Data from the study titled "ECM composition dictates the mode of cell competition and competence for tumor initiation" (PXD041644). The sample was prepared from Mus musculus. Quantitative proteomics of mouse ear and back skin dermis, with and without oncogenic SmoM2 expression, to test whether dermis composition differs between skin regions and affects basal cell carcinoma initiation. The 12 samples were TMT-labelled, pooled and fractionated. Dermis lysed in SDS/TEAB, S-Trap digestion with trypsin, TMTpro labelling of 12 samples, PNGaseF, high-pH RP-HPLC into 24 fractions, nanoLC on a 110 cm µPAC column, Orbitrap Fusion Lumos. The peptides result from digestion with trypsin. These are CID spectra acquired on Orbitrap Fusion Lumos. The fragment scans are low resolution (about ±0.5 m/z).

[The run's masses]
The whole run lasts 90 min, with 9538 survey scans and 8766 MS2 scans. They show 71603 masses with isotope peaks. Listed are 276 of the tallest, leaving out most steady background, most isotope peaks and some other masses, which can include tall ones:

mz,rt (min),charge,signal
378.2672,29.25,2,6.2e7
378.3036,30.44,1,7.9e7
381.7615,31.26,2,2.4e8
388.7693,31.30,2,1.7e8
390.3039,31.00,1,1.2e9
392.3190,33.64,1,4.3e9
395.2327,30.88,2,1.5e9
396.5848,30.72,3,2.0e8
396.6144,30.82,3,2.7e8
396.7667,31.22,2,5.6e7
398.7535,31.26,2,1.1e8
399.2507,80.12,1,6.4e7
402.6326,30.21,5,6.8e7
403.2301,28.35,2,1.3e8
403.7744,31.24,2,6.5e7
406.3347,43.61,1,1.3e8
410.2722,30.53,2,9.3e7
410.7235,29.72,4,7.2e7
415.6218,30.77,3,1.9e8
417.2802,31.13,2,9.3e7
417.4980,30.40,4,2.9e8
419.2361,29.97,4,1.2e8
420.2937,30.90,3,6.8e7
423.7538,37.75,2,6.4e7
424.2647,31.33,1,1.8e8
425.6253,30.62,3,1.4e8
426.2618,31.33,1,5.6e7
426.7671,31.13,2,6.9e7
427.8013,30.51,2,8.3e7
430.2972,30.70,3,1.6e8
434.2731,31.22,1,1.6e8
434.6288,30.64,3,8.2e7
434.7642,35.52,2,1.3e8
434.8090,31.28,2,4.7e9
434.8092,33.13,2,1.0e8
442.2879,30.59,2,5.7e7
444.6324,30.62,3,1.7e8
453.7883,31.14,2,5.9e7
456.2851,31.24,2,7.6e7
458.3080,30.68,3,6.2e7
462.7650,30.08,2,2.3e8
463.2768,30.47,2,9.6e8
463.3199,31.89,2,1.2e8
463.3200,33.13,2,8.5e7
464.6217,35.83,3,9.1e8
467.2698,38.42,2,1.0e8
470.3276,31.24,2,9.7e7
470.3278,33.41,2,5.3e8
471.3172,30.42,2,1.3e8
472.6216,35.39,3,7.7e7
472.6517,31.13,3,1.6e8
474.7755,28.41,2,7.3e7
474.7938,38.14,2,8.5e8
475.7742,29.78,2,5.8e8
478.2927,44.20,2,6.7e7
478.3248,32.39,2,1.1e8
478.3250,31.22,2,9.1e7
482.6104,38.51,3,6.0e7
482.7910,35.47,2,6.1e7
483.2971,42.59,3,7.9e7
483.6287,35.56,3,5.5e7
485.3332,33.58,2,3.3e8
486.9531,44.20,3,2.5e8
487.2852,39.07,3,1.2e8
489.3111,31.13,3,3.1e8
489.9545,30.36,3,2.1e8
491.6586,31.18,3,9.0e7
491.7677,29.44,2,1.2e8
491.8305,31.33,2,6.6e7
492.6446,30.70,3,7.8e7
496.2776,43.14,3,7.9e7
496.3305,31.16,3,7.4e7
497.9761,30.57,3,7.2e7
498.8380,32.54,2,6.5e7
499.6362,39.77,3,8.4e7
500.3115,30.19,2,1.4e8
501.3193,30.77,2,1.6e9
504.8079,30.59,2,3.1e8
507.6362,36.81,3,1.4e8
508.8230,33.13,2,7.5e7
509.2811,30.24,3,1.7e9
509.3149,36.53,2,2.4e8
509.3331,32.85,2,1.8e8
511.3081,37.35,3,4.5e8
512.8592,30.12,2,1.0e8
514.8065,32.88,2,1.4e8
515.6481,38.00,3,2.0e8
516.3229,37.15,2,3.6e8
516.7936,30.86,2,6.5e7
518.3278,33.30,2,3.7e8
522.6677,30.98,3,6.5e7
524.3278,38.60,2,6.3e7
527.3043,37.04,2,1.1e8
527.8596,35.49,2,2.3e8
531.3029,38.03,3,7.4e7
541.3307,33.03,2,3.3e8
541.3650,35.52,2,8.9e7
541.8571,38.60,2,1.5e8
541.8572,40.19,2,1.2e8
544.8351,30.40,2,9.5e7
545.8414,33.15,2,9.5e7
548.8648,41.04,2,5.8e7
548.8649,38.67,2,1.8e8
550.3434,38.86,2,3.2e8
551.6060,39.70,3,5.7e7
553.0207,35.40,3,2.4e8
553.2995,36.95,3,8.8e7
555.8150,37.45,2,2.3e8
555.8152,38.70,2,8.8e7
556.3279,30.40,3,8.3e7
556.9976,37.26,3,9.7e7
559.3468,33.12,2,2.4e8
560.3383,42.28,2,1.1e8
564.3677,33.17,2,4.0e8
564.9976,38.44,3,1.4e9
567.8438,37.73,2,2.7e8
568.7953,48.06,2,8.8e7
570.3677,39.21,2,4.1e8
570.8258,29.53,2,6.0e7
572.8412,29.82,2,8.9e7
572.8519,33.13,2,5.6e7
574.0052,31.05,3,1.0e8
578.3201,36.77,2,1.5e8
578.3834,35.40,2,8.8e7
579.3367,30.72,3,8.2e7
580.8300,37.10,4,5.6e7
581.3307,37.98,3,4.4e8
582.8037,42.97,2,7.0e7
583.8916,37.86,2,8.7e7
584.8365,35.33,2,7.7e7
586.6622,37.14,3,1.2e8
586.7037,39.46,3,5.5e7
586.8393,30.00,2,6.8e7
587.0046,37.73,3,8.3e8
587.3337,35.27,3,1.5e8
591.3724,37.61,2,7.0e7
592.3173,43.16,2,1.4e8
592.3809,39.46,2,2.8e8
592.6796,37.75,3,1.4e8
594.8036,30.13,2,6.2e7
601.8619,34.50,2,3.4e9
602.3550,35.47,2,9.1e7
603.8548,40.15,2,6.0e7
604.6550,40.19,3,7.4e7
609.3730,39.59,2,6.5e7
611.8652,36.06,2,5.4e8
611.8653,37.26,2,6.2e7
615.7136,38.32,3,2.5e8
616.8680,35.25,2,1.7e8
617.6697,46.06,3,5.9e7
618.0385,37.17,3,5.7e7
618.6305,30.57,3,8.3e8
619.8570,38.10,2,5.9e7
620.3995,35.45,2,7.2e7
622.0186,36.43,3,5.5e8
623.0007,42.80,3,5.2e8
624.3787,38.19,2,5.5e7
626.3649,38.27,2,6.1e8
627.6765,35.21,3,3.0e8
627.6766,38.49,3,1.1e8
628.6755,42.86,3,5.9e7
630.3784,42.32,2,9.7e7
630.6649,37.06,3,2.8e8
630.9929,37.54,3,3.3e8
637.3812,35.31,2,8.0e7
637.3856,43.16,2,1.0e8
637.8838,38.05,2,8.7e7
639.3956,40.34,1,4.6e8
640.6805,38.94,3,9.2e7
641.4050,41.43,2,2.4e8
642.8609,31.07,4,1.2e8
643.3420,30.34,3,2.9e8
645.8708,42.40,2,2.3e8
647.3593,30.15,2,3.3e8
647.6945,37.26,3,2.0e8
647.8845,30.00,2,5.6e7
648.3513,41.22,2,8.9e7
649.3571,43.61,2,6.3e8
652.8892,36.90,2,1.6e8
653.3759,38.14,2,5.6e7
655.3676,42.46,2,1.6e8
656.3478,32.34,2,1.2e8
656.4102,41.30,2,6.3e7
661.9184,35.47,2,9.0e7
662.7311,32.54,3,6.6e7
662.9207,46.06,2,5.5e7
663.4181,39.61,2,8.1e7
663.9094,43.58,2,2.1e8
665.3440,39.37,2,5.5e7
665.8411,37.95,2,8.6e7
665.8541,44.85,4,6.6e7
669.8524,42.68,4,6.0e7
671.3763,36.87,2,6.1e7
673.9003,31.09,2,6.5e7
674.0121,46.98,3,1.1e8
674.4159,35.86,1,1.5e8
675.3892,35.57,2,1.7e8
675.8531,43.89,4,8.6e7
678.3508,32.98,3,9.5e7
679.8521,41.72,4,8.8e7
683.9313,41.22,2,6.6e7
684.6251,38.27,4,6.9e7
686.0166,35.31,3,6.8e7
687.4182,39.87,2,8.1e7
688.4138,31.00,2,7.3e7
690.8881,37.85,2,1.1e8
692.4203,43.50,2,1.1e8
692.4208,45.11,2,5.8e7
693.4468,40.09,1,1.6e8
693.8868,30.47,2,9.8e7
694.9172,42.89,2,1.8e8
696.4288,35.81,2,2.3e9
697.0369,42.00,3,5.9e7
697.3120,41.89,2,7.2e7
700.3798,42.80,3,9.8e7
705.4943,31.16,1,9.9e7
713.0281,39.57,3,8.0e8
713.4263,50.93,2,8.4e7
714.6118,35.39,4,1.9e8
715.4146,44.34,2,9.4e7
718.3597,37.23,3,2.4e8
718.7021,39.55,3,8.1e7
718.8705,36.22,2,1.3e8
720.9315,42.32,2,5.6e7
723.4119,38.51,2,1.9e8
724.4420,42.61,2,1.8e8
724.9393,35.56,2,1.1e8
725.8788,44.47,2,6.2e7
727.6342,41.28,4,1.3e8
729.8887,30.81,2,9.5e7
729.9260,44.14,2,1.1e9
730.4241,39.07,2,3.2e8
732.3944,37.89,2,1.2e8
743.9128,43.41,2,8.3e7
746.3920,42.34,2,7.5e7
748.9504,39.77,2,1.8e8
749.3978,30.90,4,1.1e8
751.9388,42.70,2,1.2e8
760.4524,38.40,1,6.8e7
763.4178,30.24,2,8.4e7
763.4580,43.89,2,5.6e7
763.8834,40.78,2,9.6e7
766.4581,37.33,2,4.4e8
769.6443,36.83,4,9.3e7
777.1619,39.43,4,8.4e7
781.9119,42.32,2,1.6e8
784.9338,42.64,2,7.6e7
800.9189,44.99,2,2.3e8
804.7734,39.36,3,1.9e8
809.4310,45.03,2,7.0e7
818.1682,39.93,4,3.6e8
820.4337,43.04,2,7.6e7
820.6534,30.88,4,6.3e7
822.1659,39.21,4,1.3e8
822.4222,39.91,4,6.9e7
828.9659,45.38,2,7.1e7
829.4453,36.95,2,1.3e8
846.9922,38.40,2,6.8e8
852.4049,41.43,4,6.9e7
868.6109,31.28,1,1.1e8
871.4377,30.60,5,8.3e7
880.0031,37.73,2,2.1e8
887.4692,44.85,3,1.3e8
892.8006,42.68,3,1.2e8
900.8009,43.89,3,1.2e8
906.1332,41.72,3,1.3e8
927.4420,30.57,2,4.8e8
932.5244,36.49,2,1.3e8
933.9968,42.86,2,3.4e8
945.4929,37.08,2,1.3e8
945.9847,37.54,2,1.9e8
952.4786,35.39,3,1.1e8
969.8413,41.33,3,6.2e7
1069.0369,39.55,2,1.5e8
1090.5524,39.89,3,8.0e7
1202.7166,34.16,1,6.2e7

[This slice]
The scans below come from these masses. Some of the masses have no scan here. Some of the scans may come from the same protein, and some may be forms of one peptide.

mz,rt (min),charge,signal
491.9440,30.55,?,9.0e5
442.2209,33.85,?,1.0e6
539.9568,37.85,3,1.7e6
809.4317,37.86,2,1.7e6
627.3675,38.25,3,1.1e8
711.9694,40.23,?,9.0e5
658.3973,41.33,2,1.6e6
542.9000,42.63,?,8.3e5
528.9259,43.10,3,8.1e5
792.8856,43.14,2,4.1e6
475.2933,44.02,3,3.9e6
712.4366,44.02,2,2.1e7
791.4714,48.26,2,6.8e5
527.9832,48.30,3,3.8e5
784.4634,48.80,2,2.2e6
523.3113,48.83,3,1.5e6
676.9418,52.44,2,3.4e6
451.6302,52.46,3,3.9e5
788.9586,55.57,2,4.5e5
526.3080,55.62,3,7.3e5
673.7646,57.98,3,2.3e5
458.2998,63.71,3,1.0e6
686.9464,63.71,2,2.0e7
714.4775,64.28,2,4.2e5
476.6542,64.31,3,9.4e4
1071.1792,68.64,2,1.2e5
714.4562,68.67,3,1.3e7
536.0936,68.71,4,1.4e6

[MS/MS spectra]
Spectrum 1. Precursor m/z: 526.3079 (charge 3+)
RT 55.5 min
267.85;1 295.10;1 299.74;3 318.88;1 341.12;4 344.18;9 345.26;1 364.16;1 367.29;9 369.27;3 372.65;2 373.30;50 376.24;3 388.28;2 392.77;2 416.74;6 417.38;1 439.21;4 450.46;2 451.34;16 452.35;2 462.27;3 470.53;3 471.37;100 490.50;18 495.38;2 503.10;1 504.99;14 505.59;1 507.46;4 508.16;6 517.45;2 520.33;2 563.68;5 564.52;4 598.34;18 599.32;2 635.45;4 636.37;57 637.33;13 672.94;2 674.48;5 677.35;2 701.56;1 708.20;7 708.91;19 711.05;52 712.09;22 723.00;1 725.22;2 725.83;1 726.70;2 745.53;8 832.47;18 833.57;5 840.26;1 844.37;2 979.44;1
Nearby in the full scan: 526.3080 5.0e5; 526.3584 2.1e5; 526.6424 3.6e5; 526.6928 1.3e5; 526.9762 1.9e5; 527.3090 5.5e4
Matched peaks:
* 451.34 = y1
* 598.34 = y2
* 299.74 = y2²⁺
* 745.53 = y3
* 373.30 = y3²⁺
* 471.37 = y5²⁺
* 376.24 = b1
* 636.37 = b3
* 367.29 = b4²⁺
* 832.47 = b5
* 416.74 = b5²⁺
* 490.50 = b6²⁺
* 452.35 = y1 13C
* 599.32 = y2 13C
* 637.33 = b3 13C
* 833.57 = b5 13C
Interpretation: [+304.2071]-AFLPVM[+15.9949]M[+15.9949]K[+304.2071]
Probability correct: 99%
Source protein: Estradiol 17-beta-dehydrogenase 11 (Hsd17b11, Q9EQ06)

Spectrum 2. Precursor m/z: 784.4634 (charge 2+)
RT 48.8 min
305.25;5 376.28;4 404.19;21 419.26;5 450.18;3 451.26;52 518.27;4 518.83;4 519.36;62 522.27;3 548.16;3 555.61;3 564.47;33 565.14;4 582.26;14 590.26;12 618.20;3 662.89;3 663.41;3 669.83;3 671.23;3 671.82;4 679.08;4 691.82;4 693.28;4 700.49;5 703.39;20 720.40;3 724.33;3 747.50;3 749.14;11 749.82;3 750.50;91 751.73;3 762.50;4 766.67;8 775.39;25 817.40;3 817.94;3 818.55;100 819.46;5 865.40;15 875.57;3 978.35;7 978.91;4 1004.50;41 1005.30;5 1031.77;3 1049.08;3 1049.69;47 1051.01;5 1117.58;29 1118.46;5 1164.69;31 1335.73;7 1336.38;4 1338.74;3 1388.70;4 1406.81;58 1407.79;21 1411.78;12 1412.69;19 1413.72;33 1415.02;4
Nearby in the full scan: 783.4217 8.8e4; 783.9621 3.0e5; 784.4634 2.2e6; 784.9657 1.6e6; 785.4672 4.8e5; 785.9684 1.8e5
Matched peaks:
* 451.26 = y1
* 564.47 = y2
* 693.28 = y3
* 750.50 = y4
* 865.40 = y5
* 1049.69 = y7
* 1164.69 = y8
* 404.19 = b1
* 519.36 = b2
* 590.26 = b3
* 703.39 = b4
* 818.55 = b5
* 875.57 = b6
* 1004.50 = b7
* 1117.58 = b8
* 376.28 = a1
* 775.39 = precursor-H2O²⁺
* 819.46 = b5 13C
* 1005.30 = b7 13C
* 1118.46 = b8 13C
Interpretation: [+304.2071]-VDALDGEIK[+304.2071]
Probability correct: 99%
Source protein: Keratin, type II cytoskeletal 73 (Krt73, Q6NXH9) (or a close relative)

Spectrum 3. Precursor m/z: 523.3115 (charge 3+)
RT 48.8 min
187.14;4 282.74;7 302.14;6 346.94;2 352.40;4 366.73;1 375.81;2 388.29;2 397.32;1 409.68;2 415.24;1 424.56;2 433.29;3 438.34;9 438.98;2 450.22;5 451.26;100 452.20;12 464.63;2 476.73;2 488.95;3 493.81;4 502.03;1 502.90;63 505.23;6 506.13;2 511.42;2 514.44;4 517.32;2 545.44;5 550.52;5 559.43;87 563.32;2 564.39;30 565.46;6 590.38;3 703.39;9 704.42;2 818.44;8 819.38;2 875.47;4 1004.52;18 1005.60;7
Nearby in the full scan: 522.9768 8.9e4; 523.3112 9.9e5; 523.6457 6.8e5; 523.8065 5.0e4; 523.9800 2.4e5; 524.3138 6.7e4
Same neutral mass as scan 2, in a different charge state and at about the same time. Recurring here: that scan's b3, b4, b5, b6, b7, y1 and y2.
Matched peaks:
* 451.26 = y1
* 564.39 = y2
* 282.74 = y2²⁺
* 590.38 = b3
* 703.39 = b4
* 352.40 = b4²⁺
* 818.44 = b5
* 875.47 = b6
* 438.34 = b6²⁺
* 1004.52 = b7
* 502.90 = b7²⁺
* 559.43 = b8²⁺
* 493.81 = b7-H2O²⁺
* 452.20 = y1 13C
* 565.46 = y2 13C
* 704.42 = b4 13C
* 819.38 = b5 13C
* 1005.60 = b7 13C
Interpretation: [+304.2071]-VDALDGEIK[+304.2071]
Probability correct: 99%
Source protein: Keratin, type II cytoskeletal 73 (Krt73, Q6NXH9) (or a close relative)

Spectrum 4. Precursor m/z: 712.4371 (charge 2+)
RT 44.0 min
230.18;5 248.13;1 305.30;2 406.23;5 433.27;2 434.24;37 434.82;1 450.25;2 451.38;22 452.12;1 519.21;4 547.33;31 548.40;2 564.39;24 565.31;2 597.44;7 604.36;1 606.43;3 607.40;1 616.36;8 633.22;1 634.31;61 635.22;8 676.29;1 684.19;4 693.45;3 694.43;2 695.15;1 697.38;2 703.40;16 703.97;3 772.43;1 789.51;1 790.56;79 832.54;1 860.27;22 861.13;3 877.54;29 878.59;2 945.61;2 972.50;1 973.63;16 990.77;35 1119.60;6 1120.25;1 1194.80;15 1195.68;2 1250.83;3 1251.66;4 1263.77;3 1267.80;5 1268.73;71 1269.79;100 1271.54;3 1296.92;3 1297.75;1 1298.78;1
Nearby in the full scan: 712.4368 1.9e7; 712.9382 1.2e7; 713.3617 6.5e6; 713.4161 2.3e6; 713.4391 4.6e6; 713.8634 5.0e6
Matched peaks:
* 451.38 = y1
* 564.39 = y2
* 693.45 = y3
* 790.56 = y4
* 877.54 = y5
* 990.77 = y6
* 434.24 = b1
* 547.33 = b2
* 634.31 = b3
* 860.27 = b5
* 973.63 = b6
* 616.36 = b3-H2O
* 406.23 = a1
* 519.21 = a2
* 606.43 = a3
* 945.61 = a6
* 703.40 = precursor-H2O²⁺
* 548.40 = b2 13C
* 565.31 = y2 13C
* 635.22 = b3 13C
* 861.13 = b5 13C
* 878.59 = y5 13C
Interpretation: [+304.2071]-ELSPELK[+304.2071]
Probability correct: 99%
Source protein: Neutrophil gelatinase-associated lipocalin (Lcn2, P11672)

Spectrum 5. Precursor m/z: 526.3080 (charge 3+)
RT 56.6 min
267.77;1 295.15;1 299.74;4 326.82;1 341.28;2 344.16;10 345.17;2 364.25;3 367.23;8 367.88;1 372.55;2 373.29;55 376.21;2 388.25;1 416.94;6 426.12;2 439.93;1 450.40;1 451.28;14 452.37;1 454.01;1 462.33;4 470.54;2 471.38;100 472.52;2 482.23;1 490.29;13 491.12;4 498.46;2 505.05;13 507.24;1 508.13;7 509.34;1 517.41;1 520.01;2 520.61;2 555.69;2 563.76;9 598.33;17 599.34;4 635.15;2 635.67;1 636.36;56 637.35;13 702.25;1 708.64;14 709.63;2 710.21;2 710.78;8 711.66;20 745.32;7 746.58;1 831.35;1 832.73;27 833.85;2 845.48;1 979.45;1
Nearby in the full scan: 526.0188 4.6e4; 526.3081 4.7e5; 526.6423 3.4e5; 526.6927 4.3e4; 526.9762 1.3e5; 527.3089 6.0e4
Same precursor as scan 1. Recurring here: scan 1's b5²⁺, b6²⁺, y1, y2, y2²⁺, y3, y3²⁺ and y5²⁺.
Matched peaks:
* 451.28 = y1
* 598.33 = y2
* 299.74 = y2²⁺
* 745.32 = y3
* 373.29 = y3²⁺
* 471.38 = y5²⁺
* 376.21 = b1
* 636.36 = b3
* 367.23 = b4²⁺
* 416.94 = b5²⁺
* 490.29 = b6²⁺
* 563.76 = b7²⁺
* 462.33 = y5-H2O²⁺
* 520.61 = precursor-H2O³⁺
* 452.37 = y1 13C
* 599.34 = y2 13C
* 637.35 = b3 13C
Interpretation: [+304.2071]-AFLPVM[+15.9949]M[+15.9949]K[+304.2071]
Probability correct: 99%
Source protein: Estradiol 17-beta-dehydrogenase 11 (Hsd17b11, Q9EQ06)

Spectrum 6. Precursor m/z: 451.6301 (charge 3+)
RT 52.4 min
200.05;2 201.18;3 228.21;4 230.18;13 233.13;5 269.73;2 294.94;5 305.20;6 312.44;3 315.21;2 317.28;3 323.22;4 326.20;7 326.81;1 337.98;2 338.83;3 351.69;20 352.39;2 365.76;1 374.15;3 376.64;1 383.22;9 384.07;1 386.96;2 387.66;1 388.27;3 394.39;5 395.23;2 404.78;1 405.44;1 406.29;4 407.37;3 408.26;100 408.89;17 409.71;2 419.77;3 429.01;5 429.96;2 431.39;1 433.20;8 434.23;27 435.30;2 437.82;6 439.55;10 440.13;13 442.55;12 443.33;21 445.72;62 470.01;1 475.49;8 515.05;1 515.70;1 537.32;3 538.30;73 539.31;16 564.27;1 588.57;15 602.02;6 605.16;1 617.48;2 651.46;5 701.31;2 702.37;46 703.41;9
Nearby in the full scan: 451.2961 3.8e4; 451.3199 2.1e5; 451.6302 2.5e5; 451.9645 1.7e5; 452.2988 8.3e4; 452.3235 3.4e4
Matched peaks:
* 538.30 = y2
* 651.46 = y3
* 383.22 = y4²⁺
* 440.13 = y5²⁺
* 475.49 = b2
* 588.57 = b3
* 702.37 = b4
* 351.69 = b4²⁺
* 408.26 = b5²⁺
* 433.20 = y1-H2O
* 434.23 = y1-NH3
* 445.72 = precursor-H2O³⁺
* 435.30 = y1-NH3 13C
* 539.31 = y2 13C
* 703.41 = b4 13C
Interpretation: [+304.2071]-GLINLSK[+304.2071]
Probability correct: 85%
Source protein: Decorin (Dcn, P28654)

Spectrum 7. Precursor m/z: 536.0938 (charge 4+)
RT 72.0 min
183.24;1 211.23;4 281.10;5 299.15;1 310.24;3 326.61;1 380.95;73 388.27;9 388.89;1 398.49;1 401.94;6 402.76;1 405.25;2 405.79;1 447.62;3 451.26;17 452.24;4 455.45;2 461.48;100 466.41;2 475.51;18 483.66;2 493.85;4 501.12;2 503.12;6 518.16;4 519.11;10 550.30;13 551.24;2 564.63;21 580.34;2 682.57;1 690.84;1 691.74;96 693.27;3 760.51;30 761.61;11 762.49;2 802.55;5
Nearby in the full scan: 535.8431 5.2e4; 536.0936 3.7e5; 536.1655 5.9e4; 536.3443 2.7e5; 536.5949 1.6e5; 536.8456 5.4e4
Matched peaks:
* 451.26 = y1
* 550.30 = y2
* 760.51 = y4
* 380.95 = y4²⁺
* 802.55 = b5
* 401.94 = b5²⁺
* 475.51 = b6²⁺
* 691.74 = b7²⁺
* 452.24 = y1 13C
* 551.24 = y2 13C
* 761.61 = y4 13C
Interpretation: [+304.2071]-ISPEAFK[+304.2071]PLVK[+304.2071]
Probability correct: 98%
Source protein: Decorin (Dcn, P28654)

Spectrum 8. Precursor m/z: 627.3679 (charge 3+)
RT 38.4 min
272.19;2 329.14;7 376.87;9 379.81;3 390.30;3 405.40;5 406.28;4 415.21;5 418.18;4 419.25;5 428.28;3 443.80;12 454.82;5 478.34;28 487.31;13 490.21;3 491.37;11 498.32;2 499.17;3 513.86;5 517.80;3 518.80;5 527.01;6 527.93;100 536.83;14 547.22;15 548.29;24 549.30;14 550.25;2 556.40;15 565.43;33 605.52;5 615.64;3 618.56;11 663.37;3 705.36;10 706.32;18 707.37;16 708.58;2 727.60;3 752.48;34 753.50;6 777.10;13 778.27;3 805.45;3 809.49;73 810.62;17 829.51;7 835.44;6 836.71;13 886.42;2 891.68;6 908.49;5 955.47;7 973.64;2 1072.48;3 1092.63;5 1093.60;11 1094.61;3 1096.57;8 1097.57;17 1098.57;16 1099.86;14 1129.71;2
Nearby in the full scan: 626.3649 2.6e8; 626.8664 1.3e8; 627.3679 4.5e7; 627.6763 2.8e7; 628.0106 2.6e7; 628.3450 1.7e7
Matched peaks: no ion series assigned
Interpretation: not identified

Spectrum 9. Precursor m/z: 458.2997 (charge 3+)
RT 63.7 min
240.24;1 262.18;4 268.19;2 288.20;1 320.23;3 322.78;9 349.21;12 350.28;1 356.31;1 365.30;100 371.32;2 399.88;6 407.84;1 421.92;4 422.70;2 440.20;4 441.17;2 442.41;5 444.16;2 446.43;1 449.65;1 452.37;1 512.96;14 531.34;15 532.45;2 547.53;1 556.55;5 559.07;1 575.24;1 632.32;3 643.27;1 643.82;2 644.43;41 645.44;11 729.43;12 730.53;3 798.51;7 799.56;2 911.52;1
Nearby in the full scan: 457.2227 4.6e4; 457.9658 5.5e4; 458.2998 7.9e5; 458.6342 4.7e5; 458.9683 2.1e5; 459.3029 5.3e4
Matched peaks:
* 262.18 = y2
* 349.21 = y3
* 632.32 = y6
* 729.43 = y7
* 365.30 = y7²⁺
* 421.92 = y8²⁺
* 531.34 = b2
* 644.43 = b3
* 322.78 = b3²⁺
* 798.51 = b5
* 399.88 = b5²⁺
* 512.96 = b7²⁺
* 556.55 = b8²⁺
* 350.28 = y3 13C
* 532.45 = b2 13C
* 645.44 = b3 13C
* 730.53 = y7 13C
* 799.56 = b5 13C
Interpretation: [+304.2071]-LILPGLISSR
Probability correct: 99%
Source protein: Methanethiol oxidase (Selenbp1, P17563) (or a close relative)

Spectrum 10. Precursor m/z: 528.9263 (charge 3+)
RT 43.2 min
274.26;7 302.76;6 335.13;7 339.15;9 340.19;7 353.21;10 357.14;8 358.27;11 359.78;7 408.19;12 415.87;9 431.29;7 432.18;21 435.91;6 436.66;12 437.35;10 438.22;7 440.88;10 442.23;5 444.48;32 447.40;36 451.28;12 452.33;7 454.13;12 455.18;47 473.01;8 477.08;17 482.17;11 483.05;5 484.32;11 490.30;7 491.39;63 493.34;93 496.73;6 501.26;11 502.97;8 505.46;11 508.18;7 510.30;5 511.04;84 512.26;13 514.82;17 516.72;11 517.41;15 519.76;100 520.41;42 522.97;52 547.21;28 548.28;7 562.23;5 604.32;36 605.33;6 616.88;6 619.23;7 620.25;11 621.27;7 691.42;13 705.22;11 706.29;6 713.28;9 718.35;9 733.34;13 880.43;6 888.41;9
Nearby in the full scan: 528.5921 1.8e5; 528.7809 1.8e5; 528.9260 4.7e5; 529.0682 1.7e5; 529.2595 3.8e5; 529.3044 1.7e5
Matched peaks:
* 335.13 = y2
* 547.21 = y4
* 274.26 = y4²⁺
* 604.32 = y5
* 302.76 = y5²⁺
* 705.22 = y6
* 353.21 = y6²⁺
* 484.32 = y8²⁺
* 733.34 = b4
* 880.43 = b5
* 440.88 = b5²⁺
* 491.39 = b6²⁺
* 519.76 = b7²⁺
* 511.04 = b7-H2O²⁺
* 522.97 = precursor-H2O³⁺
* 548.28 = y4 13C
* 706.29 = y6 13C
Interpretation: [+304.2071]-ALEDFTGPDC[+57.0215]R
Probability correct: 99%
Source protein: Transport and Golgi organization protein 1 homolog (Mia3, Q8BI84)

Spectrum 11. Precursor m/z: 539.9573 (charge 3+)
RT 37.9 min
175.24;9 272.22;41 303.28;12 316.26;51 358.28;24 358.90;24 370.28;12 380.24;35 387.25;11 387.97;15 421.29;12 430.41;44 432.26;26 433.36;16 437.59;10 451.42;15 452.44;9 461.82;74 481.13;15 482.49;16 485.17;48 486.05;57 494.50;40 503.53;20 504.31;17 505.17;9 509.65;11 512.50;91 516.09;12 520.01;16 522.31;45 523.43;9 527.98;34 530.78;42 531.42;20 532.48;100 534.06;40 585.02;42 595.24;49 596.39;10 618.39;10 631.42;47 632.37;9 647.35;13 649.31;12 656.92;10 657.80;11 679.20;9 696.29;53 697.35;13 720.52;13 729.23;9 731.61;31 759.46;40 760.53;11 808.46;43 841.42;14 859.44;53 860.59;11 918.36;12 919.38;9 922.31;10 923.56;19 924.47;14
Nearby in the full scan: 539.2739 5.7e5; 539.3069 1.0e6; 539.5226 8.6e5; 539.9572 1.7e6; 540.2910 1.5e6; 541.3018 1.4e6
Matched peaks:
* 175.24 = y1
* 303.28 = y2
* 432.26 = y3
* 595.24 = y4
* 696.29 = y5
* 859.44 = y6
* 430.41 = y6²⁺
* 494.50 = y7²⁺
* 532.48 = b3
* 631.42 = b4
* 759.46 = b5
* 380.24 = b5²⁺
* 461.82 = b6²⁺
* 512.50 = b7²⁺
* 841.42 = y6-H2O
* 503.53 = b7-H2O²⁺
* 585.02 = b8-H2O²⁺
* 649.31 = b9-H2O²⁺
* 534.06 = precursor-H2O³⁺
* 596.39 = y4 13C
* 632.37 = b4 13C
* 697.35 = y5 13C
* 760.53 = b5 13C
* 860.59 = y6 13C
Interpretation: [+304.2071]-VGAVQYTYEQR
Probability correct: 99%
Source protein: Vitrin (Vit, Q8VHI5)

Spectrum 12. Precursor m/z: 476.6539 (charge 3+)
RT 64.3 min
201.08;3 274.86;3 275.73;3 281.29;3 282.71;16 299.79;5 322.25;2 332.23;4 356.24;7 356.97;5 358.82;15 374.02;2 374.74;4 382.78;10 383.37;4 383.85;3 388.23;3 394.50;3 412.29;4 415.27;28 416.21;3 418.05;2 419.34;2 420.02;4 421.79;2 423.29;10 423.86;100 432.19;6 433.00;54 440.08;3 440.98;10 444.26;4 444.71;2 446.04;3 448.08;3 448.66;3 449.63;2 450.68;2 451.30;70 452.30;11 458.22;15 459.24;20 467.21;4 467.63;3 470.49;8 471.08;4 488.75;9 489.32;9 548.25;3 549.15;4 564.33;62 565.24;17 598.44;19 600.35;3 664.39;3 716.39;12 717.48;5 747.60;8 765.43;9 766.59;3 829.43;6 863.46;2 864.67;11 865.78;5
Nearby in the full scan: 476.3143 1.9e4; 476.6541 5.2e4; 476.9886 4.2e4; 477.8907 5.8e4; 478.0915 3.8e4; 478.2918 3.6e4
Matched peaks:
* 451.30 = y1
* 564.33 = y2
* 282.71 = y2²⁺
* 382.78 = y4²⁺
* 863.46 = y5
* 488.75 = y6²⁺
* 664.39 = b3
* 765.43 = b4
* 864.67 = b5
* 433.00 = b5²⁺
* 423.29 = y5-H2O²⁺
* 423.86 = b5-H2O²⁺
* 766.59 = b4 13C
* 865.78 = b5 13C
Interpretation: [+304.2071]-FLVTVIK[+304.2071]
Probability correct: 99%
Source protein: Exportin-1 (Xpo1, Q6P5F9)

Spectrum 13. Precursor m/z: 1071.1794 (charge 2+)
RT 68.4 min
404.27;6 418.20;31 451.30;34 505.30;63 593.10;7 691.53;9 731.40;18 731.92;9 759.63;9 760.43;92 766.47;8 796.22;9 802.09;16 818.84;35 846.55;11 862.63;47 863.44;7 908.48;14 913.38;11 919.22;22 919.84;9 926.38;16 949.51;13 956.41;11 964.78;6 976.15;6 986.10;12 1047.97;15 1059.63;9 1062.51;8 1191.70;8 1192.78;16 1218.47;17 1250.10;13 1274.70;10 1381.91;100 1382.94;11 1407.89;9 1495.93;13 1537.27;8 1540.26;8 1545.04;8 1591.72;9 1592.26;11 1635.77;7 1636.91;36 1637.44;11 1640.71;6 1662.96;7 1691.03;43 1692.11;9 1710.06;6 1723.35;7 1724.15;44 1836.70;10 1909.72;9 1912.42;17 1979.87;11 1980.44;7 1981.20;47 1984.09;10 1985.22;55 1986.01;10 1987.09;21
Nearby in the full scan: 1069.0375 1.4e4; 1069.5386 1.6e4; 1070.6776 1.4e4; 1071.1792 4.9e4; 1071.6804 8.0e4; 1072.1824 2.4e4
The same neutral mass as scan 7, at another charge, but 4 min earlier. Shared peaks include that scan's b7²⁺, y1 and y4.
Matched peaks:
* 451.30 = y1
* 760.43 = y4
* 1192.78 = y5
* 1636.91 = y9
* 818.84 = y9²⁺
* 1724.15 = y10
* 862.63 = y10²⁺
* 418.20 = b1
* 505.30 = b2
* 731.40 = b4
* 949.51 = b6
* 1381.91 = b7
* 691.53 = b7²⁺
* 1691.03 = b10
* 1662.96 = a10
* 1382.94 = b7 13C
* 1692.11 = b10 13C
Interpretation: [+304.2071]-ISPEAFK[+304.2071]PLVK[+304.2071]
Probability correct: 99%
Source protein: Decorin (Dcn, P28654)

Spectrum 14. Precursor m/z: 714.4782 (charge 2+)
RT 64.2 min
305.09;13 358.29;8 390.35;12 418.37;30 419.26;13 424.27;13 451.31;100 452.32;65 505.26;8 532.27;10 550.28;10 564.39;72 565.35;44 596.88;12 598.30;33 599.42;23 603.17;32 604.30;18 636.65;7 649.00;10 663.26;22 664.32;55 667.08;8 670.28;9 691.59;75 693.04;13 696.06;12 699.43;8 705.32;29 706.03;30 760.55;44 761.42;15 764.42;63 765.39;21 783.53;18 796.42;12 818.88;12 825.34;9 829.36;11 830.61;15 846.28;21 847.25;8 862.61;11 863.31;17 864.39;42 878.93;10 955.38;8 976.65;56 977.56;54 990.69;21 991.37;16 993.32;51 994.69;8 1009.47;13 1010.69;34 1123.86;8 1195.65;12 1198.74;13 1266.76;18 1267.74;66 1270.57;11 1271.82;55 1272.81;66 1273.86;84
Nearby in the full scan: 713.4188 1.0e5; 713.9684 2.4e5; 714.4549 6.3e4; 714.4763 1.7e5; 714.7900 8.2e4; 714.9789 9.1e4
The same neutral mass as scan 12, in a different charge state and at about the same time. Shared peaks include that scan's b3, b5, y1 and y2.
Matched peaks:
* 451.31 = y1
* 564.39 = y2
* 663.26 = y3
* 764.42 = y4
* 976.65 = y6
* 664.32 = b3
* 864.39 = b5
* 424.27 = a1
* 705.32 = precursor-H2O²⁺
Interpretation: [+304.2071]-FLVTVIK[+304.2071]
Probability correct: 99%
Source protein: Exportin-1 (Xpo1, Q6P5F9)

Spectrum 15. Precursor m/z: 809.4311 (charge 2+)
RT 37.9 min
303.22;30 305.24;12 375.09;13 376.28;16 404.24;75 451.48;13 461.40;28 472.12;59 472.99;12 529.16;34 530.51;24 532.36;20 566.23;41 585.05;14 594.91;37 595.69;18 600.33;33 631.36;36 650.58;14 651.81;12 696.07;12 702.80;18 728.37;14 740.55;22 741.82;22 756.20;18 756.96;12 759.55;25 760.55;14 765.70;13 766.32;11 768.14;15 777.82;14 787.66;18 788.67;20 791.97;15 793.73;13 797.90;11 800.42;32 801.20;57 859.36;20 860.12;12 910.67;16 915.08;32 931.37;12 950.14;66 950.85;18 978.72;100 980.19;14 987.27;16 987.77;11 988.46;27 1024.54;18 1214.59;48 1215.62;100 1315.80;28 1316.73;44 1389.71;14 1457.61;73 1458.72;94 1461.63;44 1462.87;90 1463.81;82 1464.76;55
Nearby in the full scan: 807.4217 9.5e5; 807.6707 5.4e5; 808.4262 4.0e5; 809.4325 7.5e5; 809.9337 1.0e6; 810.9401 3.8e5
The same neutral mass as scan 11, at another charge and at about the same time. Shared peaks include scan 11's b3, b4, b5, y2 and y6.
Matched peaks:
* 303.22 = y2
* 859.36 = y6
* 987.27 = y7
* 1214.59 = y10
* 404.24 = b1
* 461.40 = b2
* 532.36 = b3
* 631.36 = b4
* 759.55 = b5
* 1315.80 = b9
* 376.28 = a1
* 800.42 = precursor-H2O²⁺
* 760.55 = b5 13C
Interpretation: [+304.2071]-VGAVQYTYEQR
Probability correct: 99%
Source protein: Vitrin (Vit, Q8VHI5)

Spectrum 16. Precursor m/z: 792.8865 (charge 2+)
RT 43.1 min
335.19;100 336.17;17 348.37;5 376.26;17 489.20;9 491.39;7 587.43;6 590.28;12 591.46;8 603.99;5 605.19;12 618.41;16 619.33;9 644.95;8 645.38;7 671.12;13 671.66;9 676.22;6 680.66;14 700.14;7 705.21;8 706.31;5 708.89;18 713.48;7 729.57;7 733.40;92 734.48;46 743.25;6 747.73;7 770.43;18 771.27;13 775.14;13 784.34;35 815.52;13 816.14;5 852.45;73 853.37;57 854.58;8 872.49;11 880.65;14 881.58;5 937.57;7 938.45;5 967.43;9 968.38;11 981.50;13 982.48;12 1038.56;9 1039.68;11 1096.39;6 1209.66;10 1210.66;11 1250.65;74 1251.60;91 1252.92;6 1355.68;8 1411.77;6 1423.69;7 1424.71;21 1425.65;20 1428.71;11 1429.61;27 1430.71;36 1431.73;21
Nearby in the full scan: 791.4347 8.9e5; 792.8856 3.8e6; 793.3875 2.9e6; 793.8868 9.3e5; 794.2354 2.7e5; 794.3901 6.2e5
Same neutral mass as scan 10, in a different charge state and at about the same time. Shared peaks include scan 10's b4, b5, y2 and y6.
Matched peaks:
* 335.19 = y2
* 705.21 = y6
* 852.45 = y7
* 967.43 = y8
* 1096.39 = y9
* 1209.66 = y10
* 605.19 = y10²⁺
* 376.26 = b1
* 618.41 = b3
* 733.40 = b4
* 880.65 = b5
* 981.50 = b6
* 1038.56 = b7
* 1250.65 = b9
* 348.37 = a1
* 590.28 = a3
* 784.34 = precursor-H2O²⁺
* 734.48 = b4 13C
* 881.58 = b5 13C
Interpretation: [+304.2071]-ALEDFTGPDC[+57.0215]R
Probability correct: 99%
Source protein: Transport and Golgi organization protein 1 homolog (Mia3, Q8BI84)

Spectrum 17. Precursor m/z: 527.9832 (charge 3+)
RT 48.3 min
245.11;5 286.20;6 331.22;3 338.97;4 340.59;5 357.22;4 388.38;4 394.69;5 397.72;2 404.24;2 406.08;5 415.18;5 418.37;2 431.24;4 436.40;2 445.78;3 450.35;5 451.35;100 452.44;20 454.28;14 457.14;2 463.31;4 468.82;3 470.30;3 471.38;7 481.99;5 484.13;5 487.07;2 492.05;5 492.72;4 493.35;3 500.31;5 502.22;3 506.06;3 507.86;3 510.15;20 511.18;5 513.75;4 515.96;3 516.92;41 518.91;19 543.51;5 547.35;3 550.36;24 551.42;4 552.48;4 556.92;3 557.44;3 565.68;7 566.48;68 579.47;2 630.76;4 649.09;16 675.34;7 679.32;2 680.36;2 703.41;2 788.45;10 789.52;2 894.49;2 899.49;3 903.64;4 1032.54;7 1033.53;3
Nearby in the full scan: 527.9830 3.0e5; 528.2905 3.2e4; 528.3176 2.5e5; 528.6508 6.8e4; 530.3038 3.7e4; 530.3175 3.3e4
Matched peaks:
* 451.35 = y1
* 550.36 = y2
* 679.32 = y3
* 397.72 = y4²⁺
* 454.28 = y5²⁺
* 418.37 = b1
* 547.35 = b2
* 675.34 = b3
* 788.45 = b4
* 903.64 = b5
* 1032.54 = b6
* 516.92 = b6²⁺
* 566.48 = b7²⁺
* 551.42 = y2 13C
* 789.52 = b4 13C
* 1033.53 = b6 13C
Interpretation: [+304.2071]-IEQLDEVK[+304.2071]
Probability correct: 99%
Source protein: Nischarin (Nisch, Q80TM9)

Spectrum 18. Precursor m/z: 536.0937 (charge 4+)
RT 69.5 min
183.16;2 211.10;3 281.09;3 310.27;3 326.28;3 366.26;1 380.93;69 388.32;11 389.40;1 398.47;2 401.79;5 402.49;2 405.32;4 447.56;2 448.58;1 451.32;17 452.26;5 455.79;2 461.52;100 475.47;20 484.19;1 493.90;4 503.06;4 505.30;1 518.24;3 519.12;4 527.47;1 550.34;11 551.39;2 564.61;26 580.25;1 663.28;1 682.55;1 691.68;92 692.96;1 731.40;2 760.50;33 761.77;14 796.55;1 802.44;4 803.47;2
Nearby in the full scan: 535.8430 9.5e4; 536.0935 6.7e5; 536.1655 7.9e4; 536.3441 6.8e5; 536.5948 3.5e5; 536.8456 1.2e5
Same precursor as scan 7, but 3 min earlier. Shared peaks include scan 7's b5, b5²⁺, b6²⁺, b7²⁺, y1, y2, y4 and y4²⁺.
Matched peaks:
* 451.32 = y1
* 550.34 = y2
* 760.50 = y4
* 380.93 = y4²⁺
* 731.40 = b4
* 802.44 = b5
* 401.79 = b5²⁺
* 475.47 = b6²⁺
* 691.68 = b7²⁺
* 761.77 = y8-H2O²⁺
* 452.26 = y1 13C
* 551.39 = y2 13C
* 803.47 = b5 13C
Interpretation: [+304.2071]-ISPEAFK[+304.2071]PLVK[+304.2071]
Probability correct: 99%
Source protein: Decorin (Dcn, P28654)

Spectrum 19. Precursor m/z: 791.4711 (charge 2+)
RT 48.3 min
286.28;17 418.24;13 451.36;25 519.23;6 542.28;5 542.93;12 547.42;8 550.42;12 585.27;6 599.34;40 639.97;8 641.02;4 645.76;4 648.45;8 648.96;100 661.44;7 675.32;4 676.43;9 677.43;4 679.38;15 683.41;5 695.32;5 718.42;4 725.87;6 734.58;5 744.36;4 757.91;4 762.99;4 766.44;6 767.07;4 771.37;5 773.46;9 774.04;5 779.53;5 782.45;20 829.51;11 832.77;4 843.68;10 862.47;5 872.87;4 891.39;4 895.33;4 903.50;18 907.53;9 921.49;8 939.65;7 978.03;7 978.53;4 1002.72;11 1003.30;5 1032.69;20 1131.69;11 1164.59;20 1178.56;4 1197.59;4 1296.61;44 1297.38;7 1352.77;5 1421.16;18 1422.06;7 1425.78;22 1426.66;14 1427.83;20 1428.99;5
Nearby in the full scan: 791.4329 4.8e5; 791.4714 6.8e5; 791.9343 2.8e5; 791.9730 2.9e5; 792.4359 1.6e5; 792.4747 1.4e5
Same neutral mass as scan 17, in a different charge state and at about the same time. Shared peaks include that scan's b1, b2, b3, b5, b6, y1, y2 and y3.
Matched peaks:
* 451.36 = y1
* 550.42 = y2
* 679.38 = y3
* 907.53 = y5
* 1164.59 = y7
* 418.24 = b1
* 547.42 = b2
* 675.32 = b3
* 903.50 = b5
* 1032.69 = b6
* 1131.69 = b7
* 661.44 = y3-H2O
* 771.37 = b4-NH3
* 519.23 = a2
* 782.45 = precursor-H2O²⁺
Interpretation: [+304.2071]-IEQLDEVK[+304.2071]
Probability correct: 98%
Source protein: Nischarin (Nisch, Q80TM9)

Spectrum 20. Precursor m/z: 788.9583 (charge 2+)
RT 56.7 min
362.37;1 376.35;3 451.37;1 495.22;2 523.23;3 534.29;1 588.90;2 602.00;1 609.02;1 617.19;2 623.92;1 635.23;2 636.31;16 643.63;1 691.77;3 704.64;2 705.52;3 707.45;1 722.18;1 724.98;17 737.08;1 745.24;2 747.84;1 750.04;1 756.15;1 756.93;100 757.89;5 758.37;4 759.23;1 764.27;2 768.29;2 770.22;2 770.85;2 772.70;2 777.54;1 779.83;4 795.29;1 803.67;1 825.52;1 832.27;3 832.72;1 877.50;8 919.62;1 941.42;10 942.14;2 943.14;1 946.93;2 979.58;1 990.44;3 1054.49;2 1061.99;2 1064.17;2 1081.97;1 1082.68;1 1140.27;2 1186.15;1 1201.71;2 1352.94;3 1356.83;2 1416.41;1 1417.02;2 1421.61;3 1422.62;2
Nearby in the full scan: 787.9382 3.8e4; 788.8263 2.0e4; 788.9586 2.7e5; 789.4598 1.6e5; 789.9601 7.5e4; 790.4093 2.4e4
Matched peaks:
* 941.42 = y5
* 1054.49 = y6
* 376.35 = b1
* 523.23 = b2
* 636.31 = b3
* 495.22 = a2
* 779.83 = precursor-H2O²⁺
Interpretation: [+304.2071]-AFLPVM[+15.9949]M[+15.9949]K[+304.2071]
Probability correct: 90%
Source protein: Estradiol 17-beta-dehydrogenase 11 (Hsd17b11, Q9EQ06)

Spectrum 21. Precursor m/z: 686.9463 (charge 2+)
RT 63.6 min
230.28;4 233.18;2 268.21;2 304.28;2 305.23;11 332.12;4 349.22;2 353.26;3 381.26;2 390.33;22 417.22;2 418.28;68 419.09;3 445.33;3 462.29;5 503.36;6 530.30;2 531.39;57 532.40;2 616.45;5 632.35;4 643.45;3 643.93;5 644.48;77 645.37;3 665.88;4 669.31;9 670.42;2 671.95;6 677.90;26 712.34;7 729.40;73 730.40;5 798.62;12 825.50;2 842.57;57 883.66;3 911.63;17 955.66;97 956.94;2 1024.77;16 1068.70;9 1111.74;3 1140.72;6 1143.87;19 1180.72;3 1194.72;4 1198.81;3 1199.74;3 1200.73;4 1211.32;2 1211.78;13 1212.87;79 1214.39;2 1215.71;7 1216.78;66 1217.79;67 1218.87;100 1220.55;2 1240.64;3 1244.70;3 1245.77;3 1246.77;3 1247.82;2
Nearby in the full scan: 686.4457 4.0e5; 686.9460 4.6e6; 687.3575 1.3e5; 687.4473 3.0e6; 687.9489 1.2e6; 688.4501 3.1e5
Same neutral mass as scan 9, at another charge and at about the same time. The peaks in common include scan 9's b2, b3, b5, y3, y6 and y7.
Matched peaks:
* 349.22 = y3
* 462.29 = y4
* 632.35 = y6
* 729.40 = y7
* 842.57 = y8
* 955.66 = y9
* 418.28 = b1
* 531.39 = b2
* 644.48 = b3
* 798.62 = b5
* 911.63 = b6
* 1024.77 = b7
* 1111.74 = b8
* 1198.81 = b9
* 332.12 = y3-NH3
* 445.33 = y4-NH3
* 712.34 = y7-NH3
* 825.50 = y8-NH3
* 1180.72 = b9-H2O
* 390.33 = a1
* 503.36 = a2
* 616.45 = a3
* 883.66 = a6
* 677.90 = precursor-H2O²⁺
* 419.09 = b1 13C
* 532.40 = b2 13C
* 645.37 = b3 13C
* 730.40 = y7 13C
Interpretation: [+304.2071]-LILPGLISSR
Probability correct: 99%
Source protein: Methanethiol oxidase (Selenbp1, P17563) (or a close relative)

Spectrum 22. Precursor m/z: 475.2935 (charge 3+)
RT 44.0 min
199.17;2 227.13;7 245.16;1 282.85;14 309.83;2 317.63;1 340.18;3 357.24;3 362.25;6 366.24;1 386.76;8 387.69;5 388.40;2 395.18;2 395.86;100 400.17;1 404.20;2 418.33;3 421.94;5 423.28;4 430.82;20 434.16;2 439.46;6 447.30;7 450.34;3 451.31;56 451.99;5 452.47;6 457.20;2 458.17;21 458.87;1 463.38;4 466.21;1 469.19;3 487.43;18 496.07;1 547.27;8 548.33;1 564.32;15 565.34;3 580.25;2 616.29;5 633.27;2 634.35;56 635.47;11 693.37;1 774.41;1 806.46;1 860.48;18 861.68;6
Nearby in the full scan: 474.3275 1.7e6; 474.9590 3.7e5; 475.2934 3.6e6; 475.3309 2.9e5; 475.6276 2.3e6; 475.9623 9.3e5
The same neutral mass as scan 4, in a different charge state and at about the same time. Recurring here: that scan's b2, b3, b5, y1 and y2.
Matched peaks:
* 451.31 = y1
* 564.32 = y2
* 282.85 = y2²⁺
* 395.86 = y4²⁺
* 439.46 = y5²⁺
* 547.27 = b2
* 634.35 = b3
* 860.48 = b5
* 487.43 = b6²⁺
* 386.76 = y4-H2O²⁺
* 616.29 = b3-H2O
* 357.24 = b4-H2O²⁺
* 548.33 = b2 13C
* 565.34 = y2 13C
* 635.47 = b3 13C
* 861.68 = b5 13C
Interpretation: [+304.2071]-ELSPELK[+304.2071]
Probability correct: 99%
Source protein: Neutrophil gelatinase-associated lipocalin (Lcn2, P11672)

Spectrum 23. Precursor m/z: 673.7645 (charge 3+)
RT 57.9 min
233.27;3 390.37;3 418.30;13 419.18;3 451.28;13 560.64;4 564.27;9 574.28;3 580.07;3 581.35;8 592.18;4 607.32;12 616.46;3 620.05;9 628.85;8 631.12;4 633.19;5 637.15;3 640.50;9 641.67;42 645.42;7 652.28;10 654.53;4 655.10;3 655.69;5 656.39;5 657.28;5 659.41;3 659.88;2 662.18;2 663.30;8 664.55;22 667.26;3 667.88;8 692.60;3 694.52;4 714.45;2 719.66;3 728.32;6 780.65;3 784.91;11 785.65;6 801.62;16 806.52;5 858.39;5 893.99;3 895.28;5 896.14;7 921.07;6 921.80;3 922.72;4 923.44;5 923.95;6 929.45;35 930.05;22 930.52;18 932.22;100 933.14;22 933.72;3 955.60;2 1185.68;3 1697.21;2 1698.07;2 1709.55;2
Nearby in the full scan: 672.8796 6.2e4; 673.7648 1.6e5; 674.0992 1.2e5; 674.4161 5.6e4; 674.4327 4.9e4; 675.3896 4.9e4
Matched peaks:
* 451.28 = y1
* 564.27 = y2
* 692.60 = y3
* 806.52 = y4
* 620.05 = y5²⁺
* 663.30 = y6²⁺
* 801.62 = y8²⁺
* 418.30 = b1
* 581.35 = b2
* 694.52 = b3
* 607.32 = b5²⁺
* 664.55 = b6²⁺
* 784.91 = b8²⁺
* 654.53 = y6-H2O²⁺
* 390.37 = a1
* 667.88 = precursor-H2O³⁺
* 419.18 = b1 13C
Interpretation: [+304.2071]-LYLSK[+304.2071]NQLK[+304.2071]
Probability correct: 99%
Source protein: Decorin (Dcn, P28654)

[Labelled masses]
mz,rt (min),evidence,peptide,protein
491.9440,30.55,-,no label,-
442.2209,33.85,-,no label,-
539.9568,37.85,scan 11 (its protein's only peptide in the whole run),[+304.2071]-VGAVQYTYEQR,Vit (rests on one peptide)
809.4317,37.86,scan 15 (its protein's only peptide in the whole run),[+304.2071]-VGAVQYTYEQR,Vit (rests on one peptide)
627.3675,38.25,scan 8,no label,-
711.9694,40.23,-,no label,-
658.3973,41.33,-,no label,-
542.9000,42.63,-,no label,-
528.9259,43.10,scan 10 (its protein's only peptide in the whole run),[+304.2071]-ALEDFTGPDC[+57.0215]R,Mia3 (rests on one peptide)
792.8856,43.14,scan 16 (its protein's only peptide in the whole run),[+304.2071]-ALEDFTGPDC[+57.0215]R,Mia3 (rests on one peptide)
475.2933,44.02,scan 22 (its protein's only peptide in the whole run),[+304.2071]-ELSPELK[+304.2071],Lcn2 (rests on one peptide)
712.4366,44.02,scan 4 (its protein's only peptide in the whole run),[+304.2071]-ELSPELK[+304.2071],Lcn2 (rests on one peptide)
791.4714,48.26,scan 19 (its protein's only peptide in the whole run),[+304.2071]-IEQLDEVK[+304.2071],Nisch (rests on one peptide)
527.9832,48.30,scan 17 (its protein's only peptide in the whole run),[+304.2071]-IEQLDEVK[+304.2071],Nisch (rests on one peptide)
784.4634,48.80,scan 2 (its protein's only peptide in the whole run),[+304.2071]-VDALDGEIK[+304.2071],Krt73 (or a close relative) (rests on one peptide)
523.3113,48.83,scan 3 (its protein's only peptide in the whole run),[+304.2071]-VDALDGEIK[+304.2071],Krt73 (or a close relative) (rests on one peptide)
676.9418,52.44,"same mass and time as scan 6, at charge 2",[+304.2071]-GLINLSK[+304.2071],Dcn
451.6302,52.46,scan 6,[+304.2071]-GLINLSK[+304.2071],Dcn
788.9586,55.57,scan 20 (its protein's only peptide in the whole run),[+304.2071]-AFLPVM[+15.9949]M[+15.9949]K[+304.2071],Hsd17b11 (rests on one peptide)
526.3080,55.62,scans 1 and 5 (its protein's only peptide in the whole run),[+304.2071]-AFLPVM[+15.9949]M[+15.9949]K[+304.2071],Hsd17b11 (rests on one peptide)
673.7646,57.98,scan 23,[+304.2071]-LYLSK[+304.2071]NQLK[+304.2071],Dcn
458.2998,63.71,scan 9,[+304.2071]-LILPGLISSR,Selenbp1 (or a close relative)
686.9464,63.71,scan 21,[+304.2071]-LILPGLISSR,Selenbp1 (or a close relative)
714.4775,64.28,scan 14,[+304.2071]-FLVTVIK[+304.2071],Xpo1
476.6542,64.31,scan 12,[+304.2071]-FLVTVIK[+304.2071],Xpo1
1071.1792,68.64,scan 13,[+304.2071]-ISPEAFK[+304.2071]PLVK[+304.2071],Dcn
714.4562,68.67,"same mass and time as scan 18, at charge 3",[+304.2071]-ISPEAFK[+304.2071]PLVK[+304.2071],Dcn
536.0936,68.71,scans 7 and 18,[+304.2071]-ISPEAFK[+304.2071]PLVK[+304.2071],Dcn

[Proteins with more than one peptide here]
- Scans 6, 7, 13, 18 and 23: 3 peptides of Decorin (Dcn, P28654). These scans cover residues 115-125, 129-137 and 238-244 of its 354 residues.